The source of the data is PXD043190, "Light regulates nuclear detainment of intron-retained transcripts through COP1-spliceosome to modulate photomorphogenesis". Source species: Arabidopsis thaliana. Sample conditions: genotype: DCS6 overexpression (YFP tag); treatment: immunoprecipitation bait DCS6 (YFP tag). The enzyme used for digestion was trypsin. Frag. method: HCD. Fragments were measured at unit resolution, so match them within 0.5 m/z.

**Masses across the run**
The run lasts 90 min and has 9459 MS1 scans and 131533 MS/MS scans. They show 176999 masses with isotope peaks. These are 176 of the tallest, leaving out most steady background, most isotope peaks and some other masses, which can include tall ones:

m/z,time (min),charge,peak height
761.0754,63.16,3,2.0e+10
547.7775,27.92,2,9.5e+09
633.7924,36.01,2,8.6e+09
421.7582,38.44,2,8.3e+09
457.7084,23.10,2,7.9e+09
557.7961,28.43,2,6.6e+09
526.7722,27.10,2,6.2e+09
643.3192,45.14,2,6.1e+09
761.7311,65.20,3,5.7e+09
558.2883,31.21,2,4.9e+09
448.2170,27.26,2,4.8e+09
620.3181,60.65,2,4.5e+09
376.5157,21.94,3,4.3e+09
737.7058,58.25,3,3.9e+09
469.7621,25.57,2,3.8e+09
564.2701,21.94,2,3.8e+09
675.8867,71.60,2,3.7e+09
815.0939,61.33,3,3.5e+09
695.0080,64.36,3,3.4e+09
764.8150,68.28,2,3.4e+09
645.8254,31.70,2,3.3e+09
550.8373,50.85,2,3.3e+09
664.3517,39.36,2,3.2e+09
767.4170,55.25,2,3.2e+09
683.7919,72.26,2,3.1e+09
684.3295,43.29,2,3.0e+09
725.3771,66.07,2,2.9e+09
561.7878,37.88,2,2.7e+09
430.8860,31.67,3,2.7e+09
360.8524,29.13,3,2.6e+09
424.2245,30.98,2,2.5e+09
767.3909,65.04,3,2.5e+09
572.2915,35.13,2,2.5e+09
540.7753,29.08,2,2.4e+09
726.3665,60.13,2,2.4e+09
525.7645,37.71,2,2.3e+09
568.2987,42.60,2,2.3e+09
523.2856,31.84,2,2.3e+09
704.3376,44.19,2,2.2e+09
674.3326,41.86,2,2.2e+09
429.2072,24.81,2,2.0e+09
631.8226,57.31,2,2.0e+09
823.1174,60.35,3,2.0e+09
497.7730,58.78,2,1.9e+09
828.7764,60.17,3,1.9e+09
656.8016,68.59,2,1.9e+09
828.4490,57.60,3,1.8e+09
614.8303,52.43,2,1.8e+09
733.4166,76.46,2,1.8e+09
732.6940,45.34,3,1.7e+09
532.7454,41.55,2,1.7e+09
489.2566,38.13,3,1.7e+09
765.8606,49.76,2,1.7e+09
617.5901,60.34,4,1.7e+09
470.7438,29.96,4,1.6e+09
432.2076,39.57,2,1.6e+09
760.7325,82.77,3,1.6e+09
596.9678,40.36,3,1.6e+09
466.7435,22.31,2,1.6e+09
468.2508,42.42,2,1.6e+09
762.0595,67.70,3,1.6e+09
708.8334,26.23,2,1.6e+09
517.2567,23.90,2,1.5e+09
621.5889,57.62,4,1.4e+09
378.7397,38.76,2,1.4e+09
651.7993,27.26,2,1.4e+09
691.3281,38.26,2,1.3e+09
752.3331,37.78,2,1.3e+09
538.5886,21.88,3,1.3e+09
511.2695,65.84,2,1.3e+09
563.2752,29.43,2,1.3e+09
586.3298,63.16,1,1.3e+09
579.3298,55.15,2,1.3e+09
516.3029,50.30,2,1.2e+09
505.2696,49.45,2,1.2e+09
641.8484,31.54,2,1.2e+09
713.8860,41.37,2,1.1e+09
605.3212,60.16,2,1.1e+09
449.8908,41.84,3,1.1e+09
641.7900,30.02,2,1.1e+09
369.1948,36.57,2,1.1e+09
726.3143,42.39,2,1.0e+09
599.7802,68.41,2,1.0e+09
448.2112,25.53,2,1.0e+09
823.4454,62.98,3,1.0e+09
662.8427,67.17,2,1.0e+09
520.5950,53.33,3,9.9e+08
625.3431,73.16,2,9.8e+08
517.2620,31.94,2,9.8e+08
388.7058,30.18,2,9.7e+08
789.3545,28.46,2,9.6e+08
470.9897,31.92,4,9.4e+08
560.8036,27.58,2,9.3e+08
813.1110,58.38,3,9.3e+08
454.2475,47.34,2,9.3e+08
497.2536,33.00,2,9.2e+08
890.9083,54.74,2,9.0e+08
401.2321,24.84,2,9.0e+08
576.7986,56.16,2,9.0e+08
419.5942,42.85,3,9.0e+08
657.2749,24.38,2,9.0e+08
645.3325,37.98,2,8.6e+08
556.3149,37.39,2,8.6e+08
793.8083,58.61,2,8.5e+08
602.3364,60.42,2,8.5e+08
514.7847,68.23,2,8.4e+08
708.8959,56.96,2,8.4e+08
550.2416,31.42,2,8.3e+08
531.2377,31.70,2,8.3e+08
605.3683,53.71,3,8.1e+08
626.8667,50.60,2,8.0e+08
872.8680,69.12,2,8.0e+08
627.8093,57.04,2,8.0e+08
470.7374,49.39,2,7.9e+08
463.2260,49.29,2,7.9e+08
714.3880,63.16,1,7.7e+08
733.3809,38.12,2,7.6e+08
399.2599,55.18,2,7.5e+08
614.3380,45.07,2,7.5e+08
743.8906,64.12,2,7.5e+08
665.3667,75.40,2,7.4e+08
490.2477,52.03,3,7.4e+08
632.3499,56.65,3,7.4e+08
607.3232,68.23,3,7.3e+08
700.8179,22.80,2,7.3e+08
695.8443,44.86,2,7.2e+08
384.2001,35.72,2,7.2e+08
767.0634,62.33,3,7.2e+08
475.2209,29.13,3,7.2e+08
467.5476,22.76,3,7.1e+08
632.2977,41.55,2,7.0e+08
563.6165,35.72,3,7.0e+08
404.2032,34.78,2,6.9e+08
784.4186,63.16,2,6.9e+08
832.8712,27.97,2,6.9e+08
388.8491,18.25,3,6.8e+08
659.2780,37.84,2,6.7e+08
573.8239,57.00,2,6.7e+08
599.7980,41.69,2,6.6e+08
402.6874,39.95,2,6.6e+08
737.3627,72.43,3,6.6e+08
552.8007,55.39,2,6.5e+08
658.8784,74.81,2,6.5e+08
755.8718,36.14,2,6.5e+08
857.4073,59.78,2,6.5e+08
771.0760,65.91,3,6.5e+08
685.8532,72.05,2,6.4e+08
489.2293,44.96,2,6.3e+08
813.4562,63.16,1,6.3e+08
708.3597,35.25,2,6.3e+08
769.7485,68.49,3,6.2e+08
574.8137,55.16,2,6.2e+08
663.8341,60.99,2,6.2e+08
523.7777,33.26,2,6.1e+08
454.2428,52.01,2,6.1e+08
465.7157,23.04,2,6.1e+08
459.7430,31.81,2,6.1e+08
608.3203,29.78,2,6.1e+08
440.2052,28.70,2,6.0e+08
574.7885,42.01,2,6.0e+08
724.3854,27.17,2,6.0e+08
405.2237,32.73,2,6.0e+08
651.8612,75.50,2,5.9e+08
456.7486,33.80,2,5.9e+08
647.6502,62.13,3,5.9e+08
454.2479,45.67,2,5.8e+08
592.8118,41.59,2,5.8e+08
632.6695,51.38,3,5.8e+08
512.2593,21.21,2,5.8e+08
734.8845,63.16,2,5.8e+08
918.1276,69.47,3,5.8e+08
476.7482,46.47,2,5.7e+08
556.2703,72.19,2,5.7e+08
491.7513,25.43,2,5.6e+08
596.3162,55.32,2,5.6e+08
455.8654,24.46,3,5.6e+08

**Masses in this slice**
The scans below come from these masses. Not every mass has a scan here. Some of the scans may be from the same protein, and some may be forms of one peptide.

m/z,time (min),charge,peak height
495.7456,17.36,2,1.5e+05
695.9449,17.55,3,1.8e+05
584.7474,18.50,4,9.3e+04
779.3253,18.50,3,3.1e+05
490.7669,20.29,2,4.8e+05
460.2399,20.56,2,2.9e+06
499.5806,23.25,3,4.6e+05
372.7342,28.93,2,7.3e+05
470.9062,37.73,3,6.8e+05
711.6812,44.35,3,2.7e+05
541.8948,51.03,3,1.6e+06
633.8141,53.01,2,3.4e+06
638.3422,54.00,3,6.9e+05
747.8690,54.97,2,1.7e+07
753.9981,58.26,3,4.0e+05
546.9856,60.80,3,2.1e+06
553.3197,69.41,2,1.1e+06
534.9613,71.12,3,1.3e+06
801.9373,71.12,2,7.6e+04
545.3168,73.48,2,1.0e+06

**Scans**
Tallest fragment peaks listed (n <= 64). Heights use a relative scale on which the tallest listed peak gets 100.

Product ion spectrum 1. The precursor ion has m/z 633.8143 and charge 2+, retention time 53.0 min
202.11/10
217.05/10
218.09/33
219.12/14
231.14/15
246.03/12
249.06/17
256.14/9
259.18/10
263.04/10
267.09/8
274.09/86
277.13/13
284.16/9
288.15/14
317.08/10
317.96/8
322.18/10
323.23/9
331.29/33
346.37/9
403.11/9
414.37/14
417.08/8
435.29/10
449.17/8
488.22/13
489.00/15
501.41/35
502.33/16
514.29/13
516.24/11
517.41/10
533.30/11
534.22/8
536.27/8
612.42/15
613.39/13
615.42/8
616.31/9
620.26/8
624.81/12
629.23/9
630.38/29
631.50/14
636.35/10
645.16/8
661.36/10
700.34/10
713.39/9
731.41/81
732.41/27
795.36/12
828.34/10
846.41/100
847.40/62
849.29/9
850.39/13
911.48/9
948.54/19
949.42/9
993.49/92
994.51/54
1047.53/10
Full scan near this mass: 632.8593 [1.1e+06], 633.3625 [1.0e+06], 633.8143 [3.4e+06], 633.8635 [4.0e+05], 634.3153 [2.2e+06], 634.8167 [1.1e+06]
Call: SGEFDTEGLLAK (confidence 99%)
Protein: ACT domain-containing protein ACR11 (ACR11, Q9FZ47)
Assignments: y(2) = 218.09, y(3) = 331.29, y(5) = 501.41, y(6) = 630.38, y(7) = 731.41, y(8) = 846.41, y(9) = 993.49, b(3) = 274.09, b(5) = 536.27, y(7)-H2O = 713.39, b(3)-H2O = 256.14, b(4)-H2O = 403.11, b(6)-NH3 = 620.26, a(3) = 246.03, p-H2O++ = 624.81, y(5) isotope = 502.33, y(6) isotope = 631.50, y(7) isotope = 732.41, y(8) isotope = 847.40, y(9) isotope = 994.51

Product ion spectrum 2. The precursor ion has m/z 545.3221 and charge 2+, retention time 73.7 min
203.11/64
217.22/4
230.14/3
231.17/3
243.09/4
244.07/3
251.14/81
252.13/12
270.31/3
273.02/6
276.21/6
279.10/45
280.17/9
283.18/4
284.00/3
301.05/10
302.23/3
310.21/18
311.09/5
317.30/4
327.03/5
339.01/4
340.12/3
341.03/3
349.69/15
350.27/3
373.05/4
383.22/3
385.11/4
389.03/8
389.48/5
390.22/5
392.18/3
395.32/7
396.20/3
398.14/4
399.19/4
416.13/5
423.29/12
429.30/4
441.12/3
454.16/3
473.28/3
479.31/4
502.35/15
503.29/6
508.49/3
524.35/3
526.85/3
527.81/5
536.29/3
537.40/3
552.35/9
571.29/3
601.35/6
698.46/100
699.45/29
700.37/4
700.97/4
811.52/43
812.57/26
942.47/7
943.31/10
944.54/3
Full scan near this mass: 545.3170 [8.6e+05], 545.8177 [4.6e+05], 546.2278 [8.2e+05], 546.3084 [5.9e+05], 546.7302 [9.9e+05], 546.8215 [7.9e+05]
Call: FMLPVLLEK (confidence 99%)
Protein: Protein MOR1 (MOR1, Q94FN2)
Assignments: y(2) = 276.21, y(4) = 502.35, y(5) = 601.35, y(5)++ = 301.05, y(6) = 698.46, y(6)++ = 349.69, y(7) = 811.52, y(8) = 942.47, b(2) = 279.10, b(3) = 392.18, a(2) = 251.14, y(4) isotope = 503.29, y(6) isotope = 699.45, y(7) isotope = 812.57

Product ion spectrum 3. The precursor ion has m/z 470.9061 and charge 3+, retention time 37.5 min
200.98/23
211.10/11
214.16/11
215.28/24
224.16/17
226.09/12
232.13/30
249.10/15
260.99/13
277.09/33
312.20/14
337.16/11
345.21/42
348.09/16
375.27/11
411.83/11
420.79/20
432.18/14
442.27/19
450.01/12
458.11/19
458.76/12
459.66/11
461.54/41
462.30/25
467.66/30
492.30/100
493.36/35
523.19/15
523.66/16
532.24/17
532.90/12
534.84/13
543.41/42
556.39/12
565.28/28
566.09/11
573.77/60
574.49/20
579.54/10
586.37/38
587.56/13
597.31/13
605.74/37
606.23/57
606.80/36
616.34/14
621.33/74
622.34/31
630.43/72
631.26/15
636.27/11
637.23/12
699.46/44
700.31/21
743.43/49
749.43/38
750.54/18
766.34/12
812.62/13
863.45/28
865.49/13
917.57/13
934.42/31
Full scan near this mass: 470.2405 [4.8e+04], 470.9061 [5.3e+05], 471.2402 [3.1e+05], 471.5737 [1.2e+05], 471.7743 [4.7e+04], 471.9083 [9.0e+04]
Call: SLM(ox)EANKEFLGR (confidence 99%)
Protein: N-terminal acetyltransferase A complex auxiliary subunit NAA15 (NAA15, Q8VZM1)
Assignments: y(2) = 232.13, y(3) = 345.21, y(4) = 492.30, y(5) = 621.33, y(6) = 749.43, y(6)++ = 375.27, y(7) = 863.45, y(7)++ = 432.18, y(8) = 934.42, y(8)++ = 467.66, y(9)++ = 532.24, y(10)++ = 606.23, b(3) = 348.09, y(2)-H2O = 214.16, y(4) isotope = 493.36, y(5) isotope = 622.34, y(6) isotope = 750.54

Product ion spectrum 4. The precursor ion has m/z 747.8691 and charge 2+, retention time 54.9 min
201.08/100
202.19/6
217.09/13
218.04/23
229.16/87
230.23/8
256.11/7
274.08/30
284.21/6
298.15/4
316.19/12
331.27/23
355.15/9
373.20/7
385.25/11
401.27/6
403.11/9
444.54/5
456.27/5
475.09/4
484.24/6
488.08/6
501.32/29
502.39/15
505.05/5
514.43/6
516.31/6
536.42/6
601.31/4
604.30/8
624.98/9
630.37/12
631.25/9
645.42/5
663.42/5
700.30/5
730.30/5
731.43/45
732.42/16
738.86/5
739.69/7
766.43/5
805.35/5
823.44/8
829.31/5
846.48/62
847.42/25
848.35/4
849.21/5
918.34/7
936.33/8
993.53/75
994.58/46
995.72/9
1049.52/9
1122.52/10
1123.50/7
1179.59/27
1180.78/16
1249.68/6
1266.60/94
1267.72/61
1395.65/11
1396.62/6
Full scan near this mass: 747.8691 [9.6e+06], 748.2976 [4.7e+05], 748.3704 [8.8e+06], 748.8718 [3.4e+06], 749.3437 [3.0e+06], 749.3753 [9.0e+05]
Relative to scan 1, the neutral mass is about 228.11 Da heavier. Recurring here: scan 1's y(2), y(3), y(5), y(6), y(7), y(8) and y(9).
Call: VESGEFDTEGLLAK (confidence 99%)
Protein: ACT domain-containing protein ACR11 (ACR11, Q9FZ47)
Assignments: y(2) = 218.04, y(3) = 331.27, y(5) = 501.32, y(6) = 630.37, y(7) = 731.43, y(8) = 846.48, y(9) = 993.53, y(10) = 1122.52, y(11) = 1179.59, y(12) = 1266.60, y(13) = 1395.65, b(2) = 229.16, b(3) = 316.19, b(4) = 373.20, y(12)-H2O++ = 624.98, b(3)-H2O = 298.15, b(4)-H2O = 355.15, b(5)-H2O = 484.24, a(2) = 201.08, p-H2O++ = 738.86, y(7) isotope = 732.42, y(8) isotope = 847.42, y(9) isotope = 994.58, y(10) isotope = 1123.50, y(11) isotope = 1180.78, y(12) isotope = 1267.72, y(13) isotope = 1396.62

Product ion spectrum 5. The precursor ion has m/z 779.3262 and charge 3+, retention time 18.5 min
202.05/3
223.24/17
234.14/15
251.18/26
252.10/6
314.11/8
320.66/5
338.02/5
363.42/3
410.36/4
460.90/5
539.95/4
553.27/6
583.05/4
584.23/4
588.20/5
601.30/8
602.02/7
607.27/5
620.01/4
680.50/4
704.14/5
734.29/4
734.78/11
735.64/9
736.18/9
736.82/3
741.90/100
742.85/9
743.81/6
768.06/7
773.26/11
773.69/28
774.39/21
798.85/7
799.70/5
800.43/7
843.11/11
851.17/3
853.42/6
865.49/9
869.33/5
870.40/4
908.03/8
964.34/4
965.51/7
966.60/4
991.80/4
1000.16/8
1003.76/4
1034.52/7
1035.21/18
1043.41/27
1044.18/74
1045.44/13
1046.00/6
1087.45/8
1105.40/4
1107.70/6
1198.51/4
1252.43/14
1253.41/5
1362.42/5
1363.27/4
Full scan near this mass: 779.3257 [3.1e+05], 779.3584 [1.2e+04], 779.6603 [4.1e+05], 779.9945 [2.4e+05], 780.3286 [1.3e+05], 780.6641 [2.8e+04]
Call: IHSADESESKGTQDEDEDSEK (confidence 99%)
Protein: ubiquitinyl hydrolase 1 (AT9943_LOCUS350, A0A7G2DRW9)
Assignments: y(5) = 607.27, y(11) = 1252.43, y(17)++ = 964.34, y(18)++ = 1000.16, y(19)++ = 1043.41, y(20)+++ = 741.90, b(2) = 251.18, b(8) = 869.33, b(16)++ = 865.49, b(2)-NH3 = 234.14, a(2) = 223.24, p-H2O+++ = 773.69, b(8) isotope = 870.40, y(11) isotope = 1253.41

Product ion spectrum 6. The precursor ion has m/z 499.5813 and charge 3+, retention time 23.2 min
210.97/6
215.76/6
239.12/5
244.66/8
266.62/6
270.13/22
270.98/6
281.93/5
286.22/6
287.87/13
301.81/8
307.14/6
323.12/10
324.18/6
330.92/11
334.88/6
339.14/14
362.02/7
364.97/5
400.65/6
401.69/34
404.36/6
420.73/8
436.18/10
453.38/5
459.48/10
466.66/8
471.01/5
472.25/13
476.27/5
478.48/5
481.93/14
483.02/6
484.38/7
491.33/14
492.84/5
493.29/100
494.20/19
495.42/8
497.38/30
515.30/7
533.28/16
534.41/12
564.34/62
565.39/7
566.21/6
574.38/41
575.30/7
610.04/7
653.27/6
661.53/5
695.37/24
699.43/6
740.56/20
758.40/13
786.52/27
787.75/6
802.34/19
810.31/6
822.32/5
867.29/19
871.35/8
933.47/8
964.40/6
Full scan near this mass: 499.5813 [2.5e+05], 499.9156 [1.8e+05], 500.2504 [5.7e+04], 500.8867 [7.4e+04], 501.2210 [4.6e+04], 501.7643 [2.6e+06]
Call: GHKPLPGDMAGSSSR (confidence 99%)
Protein: Protein BRASSINAZOLE-RESISTANT 2 (BZR2, Q9LN63)
Assignments: y(4) = 436.18, y(5) = 493.29, y(6) = 564.34, y(7) = 695.37, y(8) = 810.31, y(9) = 867.29, y(10) = 964.40, b(3) = 323.12, b(5) = 533.28, b(8) = 802.34, b(8)++ = 401.69, b(9) = 933.47, y(7)-H2O++ = 339.14, b(5)-H2O = 515.30, y(5) isotope = 494.20, y(6) isotope = 565.39

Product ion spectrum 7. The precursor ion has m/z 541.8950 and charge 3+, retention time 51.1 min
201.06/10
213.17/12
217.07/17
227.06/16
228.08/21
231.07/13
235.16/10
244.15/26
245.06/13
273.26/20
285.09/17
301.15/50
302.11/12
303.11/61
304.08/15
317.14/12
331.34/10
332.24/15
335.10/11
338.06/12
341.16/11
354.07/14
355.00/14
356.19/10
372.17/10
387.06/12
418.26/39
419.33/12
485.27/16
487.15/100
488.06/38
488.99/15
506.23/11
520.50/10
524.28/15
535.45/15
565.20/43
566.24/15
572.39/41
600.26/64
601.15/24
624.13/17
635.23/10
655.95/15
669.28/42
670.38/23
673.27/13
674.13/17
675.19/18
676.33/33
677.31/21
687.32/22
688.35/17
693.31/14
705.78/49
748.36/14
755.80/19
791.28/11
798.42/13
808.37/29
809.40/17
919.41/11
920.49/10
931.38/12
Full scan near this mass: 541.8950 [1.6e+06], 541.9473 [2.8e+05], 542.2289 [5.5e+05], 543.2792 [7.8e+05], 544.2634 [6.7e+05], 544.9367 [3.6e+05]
Call: HYADISEDQFDFH (confidence 99%)
Protein: N-terminal acetyltransferase A complex auxiliary subunit NAA15 (NAA15, Q8VZM1)
Assignments: y(2) = 303.11, y(3) = 418.26, y(4) = 565.20, y(5) = 693.31, y(6) = 808.37, b(2) = 301.15, b(3) = 372.17, b(4) = 487.15, b(4)++ = 244.15, b(5) = 600.26, b(6) = 687.32, b(8) = 931.38, y(2)-H2O = 285.09, b(6)-H2O = 669.28, y(3) isotope = 419.33, b(4) isotope = 488.06, y(4) isotope = 566.24, b(5) isotope = 601.15, b(6)-H2O isotope = 670.38, y(6) isotope = 809.40

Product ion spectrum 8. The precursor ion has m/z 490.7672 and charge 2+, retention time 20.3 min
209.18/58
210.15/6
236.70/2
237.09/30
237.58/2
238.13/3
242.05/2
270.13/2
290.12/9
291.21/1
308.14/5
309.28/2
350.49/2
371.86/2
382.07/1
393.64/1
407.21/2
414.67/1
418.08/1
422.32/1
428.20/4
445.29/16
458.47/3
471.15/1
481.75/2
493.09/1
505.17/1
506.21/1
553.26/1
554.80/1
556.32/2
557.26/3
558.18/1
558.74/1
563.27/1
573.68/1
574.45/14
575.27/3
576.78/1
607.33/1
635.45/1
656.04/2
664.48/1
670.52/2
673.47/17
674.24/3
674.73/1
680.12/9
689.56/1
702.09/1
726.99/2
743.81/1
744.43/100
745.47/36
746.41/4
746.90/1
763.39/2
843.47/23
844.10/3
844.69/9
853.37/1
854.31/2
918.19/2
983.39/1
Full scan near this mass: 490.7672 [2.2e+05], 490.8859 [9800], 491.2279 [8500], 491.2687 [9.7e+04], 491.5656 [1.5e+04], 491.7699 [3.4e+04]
Call: HVAVEAGAAR (confidence 99%)
Protein: U-box domain-containing protein (At5g11550, A0A654G098)
Assignments: y(5) = 445.29, y(6) = 574.45, y(7) = 673.47, y(8) = 744.43, y(9) = 843.47, b(2) = 237.09, b(3) = 308.14, b(4) = 407.21, y(5)-NH3 = 428.20, y(6)-NH3 = 557.26, b(3)-H2O = 290.12, a(2) = 209.18, y(6)-NH3 isotope = 558.18, y(6) isotope = 575.27, y(8) isotope = 745.47

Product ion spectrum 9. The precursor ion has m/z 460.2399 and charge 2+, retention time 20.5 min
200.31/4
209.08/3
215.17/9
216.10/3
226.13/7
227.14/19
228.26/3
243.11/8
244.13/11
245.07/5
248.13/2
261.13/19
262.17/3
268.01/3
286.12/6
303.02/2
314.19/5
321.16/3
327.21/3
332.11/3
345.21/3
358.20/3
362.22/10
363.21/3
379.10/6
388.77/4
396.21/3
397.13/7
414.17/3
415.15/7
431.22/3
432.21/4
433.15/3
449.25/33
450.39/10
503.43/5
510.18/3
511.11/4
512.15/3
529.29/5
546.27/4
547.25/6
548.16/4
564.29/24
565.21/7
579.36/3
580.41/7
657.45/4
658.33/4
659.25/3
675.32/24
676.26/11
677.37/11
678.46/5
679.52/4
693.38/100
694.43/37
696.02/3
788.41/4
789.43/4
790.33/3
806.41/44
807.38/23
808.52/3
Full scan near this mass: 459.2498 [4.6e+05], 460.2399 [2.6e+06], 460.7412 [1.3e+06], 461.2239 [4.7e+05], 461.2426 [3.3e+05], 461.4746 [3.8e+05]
Call: IIEDSTNK (confidence 99%)
Protein: N-terminal acetyltransferase A complex auxiliary subunit NAA15 (NAA15, Q8VZM1)
Assignments: y(2) = 261.13, y(3) = 362.22, y(4) = 449.25, y(5) = 564.29, y(6) = 693.38, y(7) = 806.41, b(2) = 227.14, y(2)-H2O = 243.11, y(2)-NH3 = 244.13, y(3)-NH3 = 345.21, y(4)-H2O = 431.22, y(4)-NH3 = 432.21, y(5)-H2O = 546.27, y(5)-NH3 = 547.25, y(6)-H2O = 675.32, y(7)-H2O = 788.41, y(3) isotope = 363.21, y(4) isotope = 450.39, y(5) isotope = 565.21, y(6) isotope = 694.43, y(7) isotope = 807.38

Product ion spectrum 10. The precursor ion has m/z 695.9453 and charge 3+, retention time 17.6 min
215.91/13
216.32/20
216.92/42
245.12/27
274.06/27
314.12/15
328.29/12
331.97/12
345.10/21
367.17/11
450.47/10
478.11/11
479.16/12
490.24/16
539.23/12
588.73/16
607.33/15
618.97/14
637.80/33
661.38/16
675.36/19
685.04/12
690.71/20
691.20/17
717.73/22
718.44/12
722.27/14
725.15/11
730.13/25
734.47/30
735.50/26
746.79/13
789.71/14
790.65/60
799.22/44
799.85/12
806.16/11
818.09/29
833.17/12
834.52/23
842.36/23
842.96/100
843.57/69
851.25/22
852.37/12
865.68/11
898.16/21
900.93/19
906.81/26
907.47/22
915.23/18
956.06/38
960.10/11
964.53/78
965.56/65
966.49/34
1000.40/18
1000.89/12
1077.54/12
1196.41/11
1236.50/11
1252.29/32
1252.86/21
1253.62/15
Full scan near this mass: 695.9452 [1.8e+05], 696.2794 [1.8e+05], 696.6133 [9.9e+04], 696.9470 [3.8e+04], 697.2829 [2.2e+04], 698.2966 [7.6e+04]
Against scan 5, this peptide measures about 250.14 Da lighter. Shared peaks include scan 5's y(5), y(11) and y(17)++.
Call: SADESESKGTQDEDEDSEK (confidence 99%)
Protein: ubiquitinyl hydrolase 1 (AT9943_LOCUS350, A0A7G2DRW9)
Assignments: y(4) = 478.11, y(5) = 607.33, y(6) = 722.27, y(7) = 851.25, y(11) = 1252.29, y(12)++ = 690.71, y(13)++ = 734.47, y(14)++ = 799.22, y(15)++ = 842.36, y(16)++ = 906.81, y(17)++ = 964.53, b(3) = 274.06, b(5) = 490.24, y(3)-H2O = 345.10, y(7) isotope = 852.37

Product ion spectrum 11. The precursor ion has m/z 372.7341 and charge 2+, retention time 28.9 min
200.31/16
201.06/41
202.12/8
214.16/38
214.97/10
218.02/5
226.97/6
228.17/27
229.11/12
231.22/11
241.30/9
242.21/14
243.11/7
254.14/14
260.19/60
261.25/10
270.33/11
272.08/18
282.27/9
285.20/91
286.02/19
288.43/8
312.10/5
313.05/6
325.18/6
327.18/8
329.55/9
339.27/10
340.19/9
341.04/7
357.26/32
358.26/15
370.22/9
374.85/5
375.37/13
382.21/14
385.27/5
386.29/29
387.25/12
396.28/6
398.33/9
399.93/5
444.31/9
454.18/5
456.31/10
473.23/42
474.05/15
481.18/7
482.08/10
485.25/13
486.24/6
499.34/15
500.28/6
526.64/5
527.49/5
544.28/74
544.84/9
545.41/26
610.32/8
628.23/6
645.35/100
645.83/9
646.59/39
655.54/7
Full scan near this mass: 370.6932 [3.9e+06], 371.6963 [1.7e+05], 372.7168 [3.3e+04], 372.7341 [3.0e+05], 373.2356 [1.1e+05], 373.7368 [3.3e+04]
Call: VTAVNLK (confidence 50%)
Protein: Monodehydroascorbate reductase 4, peroxisomal (MDAR4, Q9LK94), if the peptide is right
Assignments: y(2) = 260.19, y(4) = 473.23, y(5) = 544.28, y(6) = 645.35, b(2) = 201.06, b(3) = 272.08, b(5) = 485.25, y(6)-NH3 = 628.23, b(3)-H2O = 254.14, y(4) isotope = 474.05

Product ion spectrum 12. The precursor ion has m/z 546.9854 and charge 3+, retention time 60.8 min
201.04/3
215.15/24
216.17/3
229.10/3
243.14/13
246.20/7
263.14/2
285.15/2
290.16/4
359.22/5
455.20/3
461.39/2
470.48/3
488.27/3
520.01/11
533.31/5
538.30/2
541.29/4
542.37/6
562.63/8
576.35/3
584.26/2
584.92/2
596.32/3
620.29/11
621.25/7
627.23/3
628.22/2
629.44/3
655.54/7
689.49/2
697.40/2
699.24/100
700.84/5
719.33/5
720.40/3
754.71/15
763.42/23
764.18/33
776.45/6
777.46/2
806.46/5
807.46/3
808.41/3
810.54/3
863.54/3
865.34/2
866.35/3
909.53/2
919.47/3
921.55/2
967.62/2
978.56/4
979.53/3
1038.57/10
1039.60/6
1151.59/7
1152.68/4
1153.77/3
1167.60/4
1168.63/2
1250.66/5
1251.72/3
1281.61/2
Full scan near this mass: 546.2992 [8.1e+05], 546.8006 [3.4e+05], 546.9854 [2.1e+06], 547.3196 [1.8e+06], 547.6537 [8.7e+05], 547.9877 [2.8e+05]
Call: IESADRPGLLVELVK (confidence 98%)
Protein: ACT domain-containing protein ACR11 (ACR11, Q9FZ47)
Assignments: y(2) = 246.20, y(3) = 359.22, y(4) = 488.27, y(9) = 967.62, y(11)++ = 620.29, y(13)++ = 699.24, y(14)++ = 763.42, b(2) = 243.14, b(11) = 1151.59, b(11)++ = 576.35, b(13)++ = 697.40, y(14)-H2O++ = 754.71, a(2) = 215.15, b(11) isotope = 1152.68

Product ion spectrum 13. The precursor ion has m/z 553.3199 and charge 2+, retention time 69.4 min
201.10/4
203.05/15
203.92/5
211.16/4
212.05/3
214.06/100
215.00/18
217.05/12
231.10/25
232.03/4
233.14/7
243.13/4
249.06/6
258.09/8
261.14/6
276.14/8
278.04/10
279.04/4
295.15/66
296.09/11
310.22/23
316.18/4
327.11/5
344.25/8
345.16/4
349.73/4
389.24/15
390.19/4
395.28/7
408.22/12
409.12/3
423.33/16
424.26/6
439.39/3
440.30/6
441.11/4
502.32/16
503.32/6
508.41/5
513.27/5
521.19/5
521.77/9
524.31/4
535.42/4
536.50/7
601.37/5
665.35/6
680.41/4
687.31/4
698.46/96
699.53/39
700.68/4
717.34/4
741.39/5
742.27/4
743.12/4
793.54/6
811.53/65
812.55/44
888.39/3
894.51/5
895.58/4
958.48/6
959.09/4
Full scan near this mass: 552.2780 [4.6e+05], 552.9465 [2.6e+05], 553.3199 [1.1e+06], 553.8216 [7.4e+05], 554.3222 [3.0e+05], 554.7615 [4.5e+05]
Compared with scan 2, this peptide measures about 16.00 Da heavier. The peaks in common include scan 2's y(2), y(4), y(5), y(6), y(6)++ and y(7). Shifted by that mass: that scan's b(2) to 295.15, b(3) to 408.22, y(8) to 958.48.
Call: FM(ox)LPVLLEK (confidence 99%)
Protein: Protein MOR1 (MOR1, Q94FN2)
Assignments: y(2) = 276.14, y(3) = 389.24, y(4) = 502.32, y(5) = 601.37, y(6) = 698.46, y(6)++ = 349.73, y(7) = 811.53, y(8) = 958.48, b(2) = 295.15, b(3) = 408.22, b(6) = 717.34, y(2)-H2O = 258.09, y(6)-H2O = 680.41, y(7)-H2O = 793.54, b(3) isotope = 409.12, y(4) isotope = 503.32, y(6) isotope = 699.53

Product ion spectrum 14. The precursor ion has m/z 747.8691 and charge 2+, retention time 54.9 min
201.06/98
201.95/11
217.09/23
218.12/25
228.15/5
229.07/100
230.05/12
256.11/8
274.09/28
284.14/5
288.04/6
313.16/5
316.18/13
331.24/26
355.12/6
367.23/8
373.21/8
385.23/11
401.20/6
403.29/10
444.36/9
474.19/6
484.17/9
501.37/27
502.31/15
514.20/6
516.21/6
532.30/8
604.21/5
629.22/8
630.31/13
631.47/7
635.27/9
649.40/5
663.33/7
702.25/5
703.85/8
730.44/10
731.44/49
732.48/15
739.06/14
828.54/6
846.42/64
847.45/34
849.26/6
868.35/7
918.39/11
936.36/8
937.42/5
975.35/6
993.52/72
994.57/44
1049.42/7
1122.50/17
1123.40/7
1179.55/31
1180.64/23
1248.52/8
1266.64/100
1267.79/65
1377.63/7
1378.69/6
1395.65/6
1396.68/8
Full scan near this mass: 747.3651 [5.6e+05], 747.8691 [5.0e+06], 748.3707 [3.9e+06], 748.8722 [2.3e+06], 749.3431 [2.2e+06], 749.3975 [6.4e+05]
The same precursor as scan 4 and at about the same time. Shared peaks include scan 4's y(6), y(7), y(8), y(9), y(10), y(11), y(12) and y(13).
Call: VESGEFDTEGLLAK (confidence 99%)
Protein: ACT domain-containing protein ACR11 (ACR11, Q9FZ47)
Assignments: y(2) = 218.12, y(3) = 331.24, y(4) = 444.36, y(5) = 501.37, y(6) = 630.31, y(7) = 731.44, y(8) = 846.42, y(9) = 993.52, y(10) = 1122.50, y(11) = 1179.55, y(12) = 1266.64, y(13) = 1395.65, b(2) = 229.07, b(3) = 316.18, b(4) = 373.21, b(6) = 649.40, y(3)-H2O = 313.16, y(8)-H2O = 828.54, y(12)-H2O = 1248.52, y(13)-H2O = 1377.63, b(4)-H2O = 355.12, b(5)-H2O = 484.17, a(2) = 201.06, a(3) = 288.04, a(5) = 474.19, p-H2O++ = 739.06, y(6) isotope = 631.47, y(7) isotope = 732.48, y(8) isotope = 847.45, y(9) isotope = 994.57, y(10) isotope = 1123.40, y(11) isotope = 1180.64, y(12) isotope = 1267.79

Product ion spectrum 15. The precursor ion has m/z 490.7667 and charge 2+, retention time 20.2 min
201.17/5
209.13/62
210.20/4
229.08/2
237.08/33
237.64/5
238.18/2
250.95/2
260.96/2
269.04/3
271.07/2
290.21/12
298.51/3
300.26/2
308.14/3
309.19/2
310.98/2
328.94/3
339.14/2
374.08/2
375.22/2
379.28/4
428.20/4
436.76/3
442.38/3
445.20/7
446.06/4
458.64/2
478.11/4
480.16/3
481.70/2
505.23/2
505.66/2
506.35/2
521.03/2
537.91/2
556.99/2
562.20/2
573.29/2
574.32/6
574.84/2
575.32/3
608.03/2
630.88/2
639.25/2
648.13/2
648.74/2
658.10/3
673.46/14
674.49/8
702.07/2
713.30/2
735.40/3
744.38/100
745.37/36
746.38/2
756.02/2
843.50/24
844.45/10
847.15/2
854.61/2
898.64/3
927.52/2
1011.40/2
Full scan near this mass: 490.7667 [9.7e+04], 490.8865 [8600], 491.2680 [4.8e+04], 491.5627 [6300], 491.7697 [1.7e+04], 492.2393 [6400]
The same precursor as scan 8 and at about the same time. Shared peaks include that scan's b(2), b(3), y(5), y(6), y(7), y(8) and y(9).
Call: HVAVEAGAAR (confidence 99%)
Protein: U-box domain-containing protein (At5g11550, A0A654G098)
Assignments: y(5) = 445.20, y(6) = 574.32, y(7) = 673.46, y(8) = 744.38, y(9) = 843.50, b(2) = 237.08, b(3) = 308.14, b(8) = 735.40, y(3)-NH3 = 300.26, y(5)-NH3 = 428.20, b(3)-H2O = 290.21, a(2) = 209.13, a(4) = 379.28, y(8) isotope = 745.37, y(9) isotope = 844.45

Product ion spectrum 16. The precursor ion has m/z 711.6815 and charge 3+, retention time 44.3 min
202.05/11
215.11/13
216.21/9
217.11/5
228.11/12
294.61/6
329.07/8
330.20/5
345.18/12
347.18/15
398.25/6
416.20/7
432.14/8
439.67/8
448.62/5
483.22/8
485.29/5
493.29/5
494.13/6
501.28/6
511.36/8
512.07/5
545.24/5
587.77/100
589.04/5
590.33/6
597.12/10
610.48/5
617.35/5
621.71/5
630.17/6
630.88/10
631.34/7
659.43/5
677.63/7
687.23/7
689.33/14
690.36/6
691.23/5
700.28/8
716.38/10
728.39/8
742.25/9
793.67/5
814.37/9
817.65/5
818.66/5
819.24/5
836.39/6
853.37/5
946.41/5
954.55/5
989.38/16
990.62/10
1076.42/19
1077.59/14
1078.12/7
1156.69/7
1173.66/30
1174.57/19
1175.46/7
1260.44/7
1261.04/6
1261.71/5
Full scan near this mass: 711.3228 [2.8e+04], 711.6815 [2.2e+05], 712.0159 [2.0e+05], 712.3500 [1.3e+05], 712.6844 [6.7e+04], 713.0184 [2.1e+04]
Call: TLNSISEQSPSGNEDQVSLK (confidence 99%)
Protein: hypothetical protein (AT9943_LOCUS4850, A0A7G2E748)
Assignments: y(3) = 347.18, y(6) = 689.33, y(6)++ = 345.18, y(9) = 989.38, y(10) = 1076.42, y(11) = 1173.66, y(11)++ = 587.77, y(12) = 1260.44, y(12)++ = 630.88, b(2) = 215.11, b(3) = 329.07, b(4) = 416.20, b(4)-H2O = 398.25, b(7)-NH3 = 728.39, y(6) isotope = 690.36, y(10) isotope = 1077.59, y(11) isotope = 1174.57

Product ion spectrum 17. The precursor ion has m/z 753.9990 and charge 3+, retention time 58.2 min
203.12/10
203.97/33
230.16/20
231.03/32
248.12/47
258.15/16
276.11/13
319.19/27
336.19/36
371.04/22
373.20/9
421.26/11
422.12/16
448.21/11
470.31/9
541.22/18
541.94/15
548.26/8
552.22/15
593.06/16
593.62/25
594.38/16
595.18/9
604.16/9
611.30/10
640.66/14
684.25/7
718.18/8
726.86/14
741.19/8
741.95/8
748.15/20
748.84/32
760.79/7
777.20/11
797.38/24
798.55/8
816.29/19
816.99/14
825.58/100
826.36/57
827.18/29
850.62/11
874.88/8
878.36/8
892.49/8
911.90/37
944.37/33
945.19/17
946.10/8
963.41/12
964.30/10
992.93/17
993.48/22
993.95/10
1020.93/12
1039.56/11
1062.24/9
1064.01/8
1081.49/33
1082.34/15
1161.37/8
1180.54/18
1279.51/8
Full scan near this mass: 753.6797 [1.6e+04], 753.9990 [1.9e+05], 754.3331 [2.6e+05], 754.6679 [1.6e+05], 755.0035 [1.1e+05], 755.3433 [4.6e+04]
Call: QFYGDPTGDVVHFGEYEDGK (confidence 99%)
Protein: Monodehydroascorbate reductase 4, peroxisomal (MDAR4, Q9LK94)
Assignments: y(2) = 203.97, y(3) = 319.19, y(4) = 448.21, y(7) = 797.38, y(8) = 944.37, y(9) = 1081.49, y(10) = 1180.54, y(11) = 1279.51, y(11)++ = 640.66, y(14)++ = 777.20, y(18)++ = 992.93, b(2) = 276.11, b(14)++ = 760.79, b(2)-H2O = 258.15, b(9)-H2O = 963.41, a(2) = 248.12, b(3)-H2O or y(11)-H2O+++ = 421.26, y(9)++ or b(10)++ = 541.22, y(5) or b(5) = 611.30, y(15)++ or b(15)++ = 825.58, p-H2O+++ = 748.15, y(7) isotope = 798.55, y(8) isotope = 945.19, y(9) isotope = 1082.34

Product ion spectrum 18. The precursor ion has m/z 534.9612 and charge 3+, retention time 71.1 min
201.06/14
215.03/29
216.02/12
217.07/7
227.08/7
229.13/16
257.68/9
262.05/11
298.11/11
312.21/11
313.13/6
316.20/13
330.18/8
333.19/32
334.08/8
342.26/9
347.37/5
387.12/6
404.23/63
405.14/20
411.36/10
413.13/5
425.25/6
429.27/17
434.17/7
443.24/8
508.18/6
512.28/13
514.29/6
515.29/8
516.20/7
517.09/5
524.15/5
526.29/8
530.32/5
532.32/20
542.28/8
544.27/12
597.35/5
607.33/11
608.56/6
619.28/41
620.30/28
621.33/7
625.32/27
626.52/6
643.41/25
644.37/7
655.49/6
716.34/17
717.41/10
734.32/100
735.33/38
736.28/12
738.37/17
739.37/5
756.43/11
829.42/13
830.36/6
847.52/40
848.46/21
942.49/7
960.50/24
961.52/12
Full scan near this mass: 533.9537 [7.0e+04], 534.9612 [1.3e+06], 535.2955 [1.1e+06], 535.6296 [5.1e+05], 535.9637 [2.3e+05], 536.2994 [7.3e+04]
Call: TLLDTVLLDSQAASR (confidence 99%)
Protein: N-terminal acetyltransferase A complex auxiliary subunit NAA15 (NAA15, Q8VZM1)
Assignments: y(2) = 262.05, y(3) = 333.19, y(4) = 404.23, y(5) = 532.32, y(6) = 619.28, y(7) = 734.32, y(8) = 847.52, y(9) = 960.50, y(10)++ = 530.32, b(2) = 215.03, b(4) = 443.24, b(5) = 544.27, b(6) = 643.41, b(7) = 756.43, y(3)-NH3 = 316.20, y(5)-H2O = 514.29, y(5)-NH3 = 515.29, y(7)-H2O = 716.34, y(8)-H2O = 829.42, y(9)-H2O = 942.49, b(4)-H2O = 425.25, b(5)-H2O = 526.29, b(6)-H2O = 625.32, y(4) isotope = 405.14, b(6)-H2O isotope = 626.52, b(6) isotope = 644.37, y(7)-H2O isotope = 717.41, y(7) isotope = 735.33, y(8) isotope = 848.46, y(9) isotope = 961.52

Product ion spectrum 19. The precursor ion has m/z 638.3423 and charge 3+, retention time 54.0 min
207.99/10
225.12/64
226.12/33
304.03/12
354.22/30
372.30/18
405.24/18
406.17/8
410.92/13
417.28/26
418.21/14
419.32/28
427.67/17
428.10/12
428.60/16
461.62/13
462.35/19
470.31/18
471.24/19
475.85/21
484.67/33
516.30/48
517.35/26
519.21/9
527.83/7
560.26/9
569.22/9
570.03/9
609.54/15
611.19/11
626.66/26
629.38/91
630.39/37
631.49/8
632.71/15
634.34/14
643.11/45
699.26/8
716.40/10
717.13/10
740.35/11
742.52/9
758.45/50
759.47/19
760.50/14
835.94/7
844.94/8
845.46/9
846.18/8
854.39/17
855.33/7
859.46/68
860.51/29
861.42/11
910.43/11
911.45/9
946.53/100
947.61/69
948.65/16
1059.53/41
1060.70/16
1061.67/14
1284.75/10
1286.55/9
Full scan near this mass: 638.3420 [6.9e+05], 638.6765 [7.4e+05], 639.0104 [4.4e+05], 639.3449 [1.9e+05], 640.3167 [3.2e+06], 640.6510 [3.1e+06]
Call: SHEKFPQLSTEIVLER (confidence 99%)
Protein: Histone deacetylase HDT3 (HDT3, Q9LZR5)
Assignments: y(2) = 304.03, y(3) = 417.28, y(4) = 516.30, y(5) = 629.38, y(6) = 758.45, y(7) = 859.46, y(8) = 946.53, y(9) = 1059.53, y(11) = 1284.75, y(12)++ = 716.40, y(14)++ = 845.46, y(15)+++ = 609.54, b(2) = 225.12, b(3) = 354.22, b(7) = 854.39, b(7)++ = 427.67, b(8)++ = 484.67, b(9)++ = 527.83, b(12)++ = 699.26, y(14)-H2O++ = 835.94, y(11)++ or b(11)++ = 643.11, y(5) isotope = 630.39, y(6) isotope = 759.47, b(7) isotope = 855.33, y(7) isotope = 860.51, y(8) isotope = 947.61, y(9) isotope = 1060.70

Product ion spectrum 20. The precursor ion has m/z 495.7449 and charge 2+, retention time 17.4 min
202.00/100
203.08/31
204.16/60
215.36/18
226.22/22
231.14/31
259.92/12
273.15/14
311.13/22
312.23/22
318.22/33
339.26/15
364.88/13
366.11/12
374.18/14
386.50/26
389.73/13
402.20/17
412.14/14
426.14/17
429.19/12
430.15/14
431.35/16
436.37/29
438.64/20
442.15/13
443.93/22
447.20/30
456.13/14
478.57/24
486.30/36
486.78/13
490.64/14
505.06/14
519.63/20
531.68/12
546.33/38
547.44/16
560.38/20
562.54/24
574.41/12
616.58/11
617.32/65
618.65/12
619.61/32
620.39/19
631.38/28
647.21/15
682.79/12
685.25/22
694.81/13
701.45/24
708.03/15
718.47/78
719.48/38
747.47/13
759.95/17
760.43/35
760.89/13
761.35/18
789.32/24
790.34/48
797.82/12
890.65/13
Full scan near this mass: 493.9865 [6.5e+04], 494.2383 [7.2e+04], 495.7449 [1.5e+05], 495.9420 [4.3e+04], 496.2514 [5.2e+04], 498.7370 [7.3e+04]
Call: SNATAVENGK (confidence 99%)
Protein: ACT domain-containing protein ACR11 (ACR11, Q9FZ47)
Assignments: y(2) = 204.16, y(3) = 318.22, y(4) = 447.20, y(5) = 546.33, y(6) = 617.32, y(7) = 718.47, y(8) = 789.32, b(2) = 202.00, b(3) = 273.15, b(4) = 374.18, y(4)-H2O = 429.19, p-H2O++ = 486.30, y(5) isotope = 547.44, y(7) isotope = 719.48

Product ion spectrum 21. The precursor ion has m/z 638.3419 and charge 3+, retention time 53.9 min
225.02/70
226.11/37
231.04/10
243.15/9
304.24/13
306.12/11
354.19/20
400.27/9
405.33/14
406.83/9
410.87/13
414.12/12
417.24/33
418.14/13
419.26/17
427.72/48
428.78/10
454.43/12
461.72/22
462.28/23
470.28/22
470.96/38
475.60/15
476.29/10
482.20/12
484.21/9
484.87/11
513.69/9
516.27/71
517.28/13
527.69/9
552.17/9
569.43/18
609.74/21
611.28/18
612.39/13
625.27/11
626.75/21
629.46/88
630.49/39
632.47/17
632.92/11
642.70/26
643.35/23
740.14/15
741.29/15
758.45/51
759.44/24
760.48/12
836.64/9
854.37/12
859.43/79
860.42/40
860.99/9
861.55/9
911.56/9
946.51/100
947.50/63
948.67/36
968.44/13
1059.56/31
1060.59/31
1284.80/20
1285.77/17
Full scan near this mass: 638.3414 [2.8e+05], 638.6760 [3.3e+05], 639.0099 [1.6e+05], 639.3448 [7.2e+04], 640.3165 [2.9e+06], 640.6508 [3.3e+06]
Same precursor as scan 19 and at about the same time. Shared peaks include scan 19's y(3), y(4), y(5), y(6), y(7), y(8), y(9) and y(11).
Call: SHEKFPQLSTEIVLER (confidence 99%)
Protein: Histone deacetylase HDT3 (HDT3, Q9LZR5)
Assignments: y(2) = 304.24, y(3) = 417.24, y(4) = 516.27, y(5) = 629.46, y(6) = 758.45, y(7) = 859.43, y(8) = 946.51, y(9) = 1059.56, y(11) = 1284.80, b(2) = 225.02, b(3) = 354.19, b(4) = 482.20, b(7) = 854.37, b(7)++ = 427.72, b(8)++ = 484.21, b(9)++ = 527.69, y(3)-NH3 = 400.27, b(10)-H2O++ = 569.43, b(15)-H2O++ = 860.99, b(5)-H2O or y(5)-H2O = 611.28, b(11)++ or y(11)++ = 642.70, p-H2O+++ = 632.47, y(3) isotope = 418.14, y(4) isotope = 517.28, y(5) isotope = 630.49, y(6) isotope = 759.44, y(7) isotope = 860.42, y(8) isotope = 947.50, y(11) isotope = 1285.77

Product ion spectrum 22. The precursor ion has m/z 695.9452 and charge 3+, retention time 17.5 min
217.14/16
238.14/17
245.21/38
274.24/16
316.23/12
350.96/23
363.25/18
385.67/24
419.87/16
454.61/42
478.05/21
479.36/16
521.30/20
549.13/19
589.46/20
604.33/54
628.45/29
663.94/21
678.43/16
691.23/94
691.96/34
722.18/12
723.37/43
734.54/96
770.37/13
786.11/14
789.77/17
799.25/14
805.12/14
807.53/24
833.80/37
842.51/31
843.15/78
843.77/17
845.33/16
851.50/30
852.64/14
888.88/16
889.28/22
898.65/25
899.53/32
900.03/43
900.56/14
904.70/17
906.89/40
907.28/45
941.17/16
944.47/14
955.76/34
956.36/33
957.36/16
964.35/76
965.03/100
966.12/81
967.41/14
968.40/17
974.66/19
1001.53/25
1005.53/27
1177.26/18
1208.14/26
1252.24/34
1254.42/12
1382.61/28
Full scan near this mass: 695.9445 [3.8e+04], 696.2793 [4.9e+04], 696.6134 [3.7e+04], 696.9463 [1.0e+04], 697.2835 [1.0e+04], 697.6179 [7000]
Same precursor as scan 10 and at about the same time. The peaks in common include scan 10's y(4), y(6), y(11), y(13)++, y(14)++, y(15)++, y(16)++ and y(17)++.
Call: SADESESKGTQDEDEDSEK (confidence 99%)
Protein: ubiquitinyl hydrolase 1 (AT9943_LOCUS350, A0A7G2DRW9)
Assignments: y(3) = 363.25, y(4) = 478.05, y(6) = 722.18, y(11) = 1252.24, y(12)++ = 691.23, y(13)++ = 734.54, y(14)++ = 799.25, y(15)++ = 842.51, y(16)++ = 907.28, y(17)++ = 964.35, b(15)++ = 805.12, y(14)-H2O++ = 789.77

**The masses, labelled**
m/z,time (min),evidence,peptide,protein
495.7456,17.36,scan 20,SNATAVENGK,ACR11
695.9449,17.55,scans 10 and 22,SADESESKGTQDEDEDSEK,ubiquitinyl hydrolase 1 (A0A7G2DRW9)
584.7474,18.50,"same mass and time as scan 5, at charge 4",IHSADESESKGTQDEDEDSEK,ubiquitinyl hydrolase 1 (A0A7G2DRW9)
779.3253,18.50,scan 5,IHSADESESKGTQDEDEDSEK,ubiquitinyl hydrolase 1 (A0A7G2DRW9)
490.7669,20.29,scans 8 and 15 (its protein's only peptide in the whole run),HVAVEAGAAR,U-box domain-containing protein (A0A654G098) (rests on one peptide)
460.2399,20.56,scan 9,IIEDSTNK,NAA15
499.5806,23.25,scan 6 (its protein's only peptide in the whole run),GHKPLPGDMAGSSSR,BZR2 (rests on one peptide)
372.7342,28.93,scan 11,VTAVNLK (uncertain),"MDAR4, if the peptide is right"
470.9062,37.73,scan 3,SLM(ox)EANKEFLGR,NAA15
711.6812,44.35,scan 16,TLNSISEQSPSGNEDQVSLK,hypothetical protein (A0A7G2E748)
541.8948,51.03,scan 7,HYADISEDQFDFH,NAA15
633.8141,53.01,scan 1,SGEFDTEGLLAK,ACR11
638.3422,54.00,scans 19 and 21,SHEKFPQLSTEIVLER,HDT3
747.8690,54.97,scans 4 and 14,VESGEFDTEGLLAK,ACR11
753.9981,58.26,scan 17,QFYGDPTGDVVHFGEYEDGK,MDAR4
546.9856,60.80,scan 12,IESADRPGLLVELVK,ACR11
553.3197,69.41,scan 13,FM(ox)LPVLLEK,MOR1
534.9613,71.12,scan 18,TLLDTVLLDSQAASR,NAA15
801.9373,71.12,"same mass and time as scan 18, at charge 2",TLLDTVLLDSQAASR,NAA15
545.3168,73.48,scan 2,FMLPVLLEK,MOR1

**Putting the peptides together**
- Scans 1, 4, 12, 14 and 20: 4 peptides of ACT domain-containing protein ACR11 (ACR11, Q9FZ47). These scans cover residues 61-70, 216-230 and 239-252 of its 290 residues.
- Scans 3, 7, 9 and 18: 4 peptides of N-terminal acetyltransferase A complex auxiliary subunit NAA15 (NAA15, Q8VZM1). These scans cover residues 519-531, 747-758, 787-794 and 818-832 of its 897 residues.
- Scans 5, 10 and 22: 2 peptides of ubiquitinyl hydrolase 1 (AT9943_LOCUS350, A0A7G2DRW9). These scans cover residues 804-824 of its 1420 residues.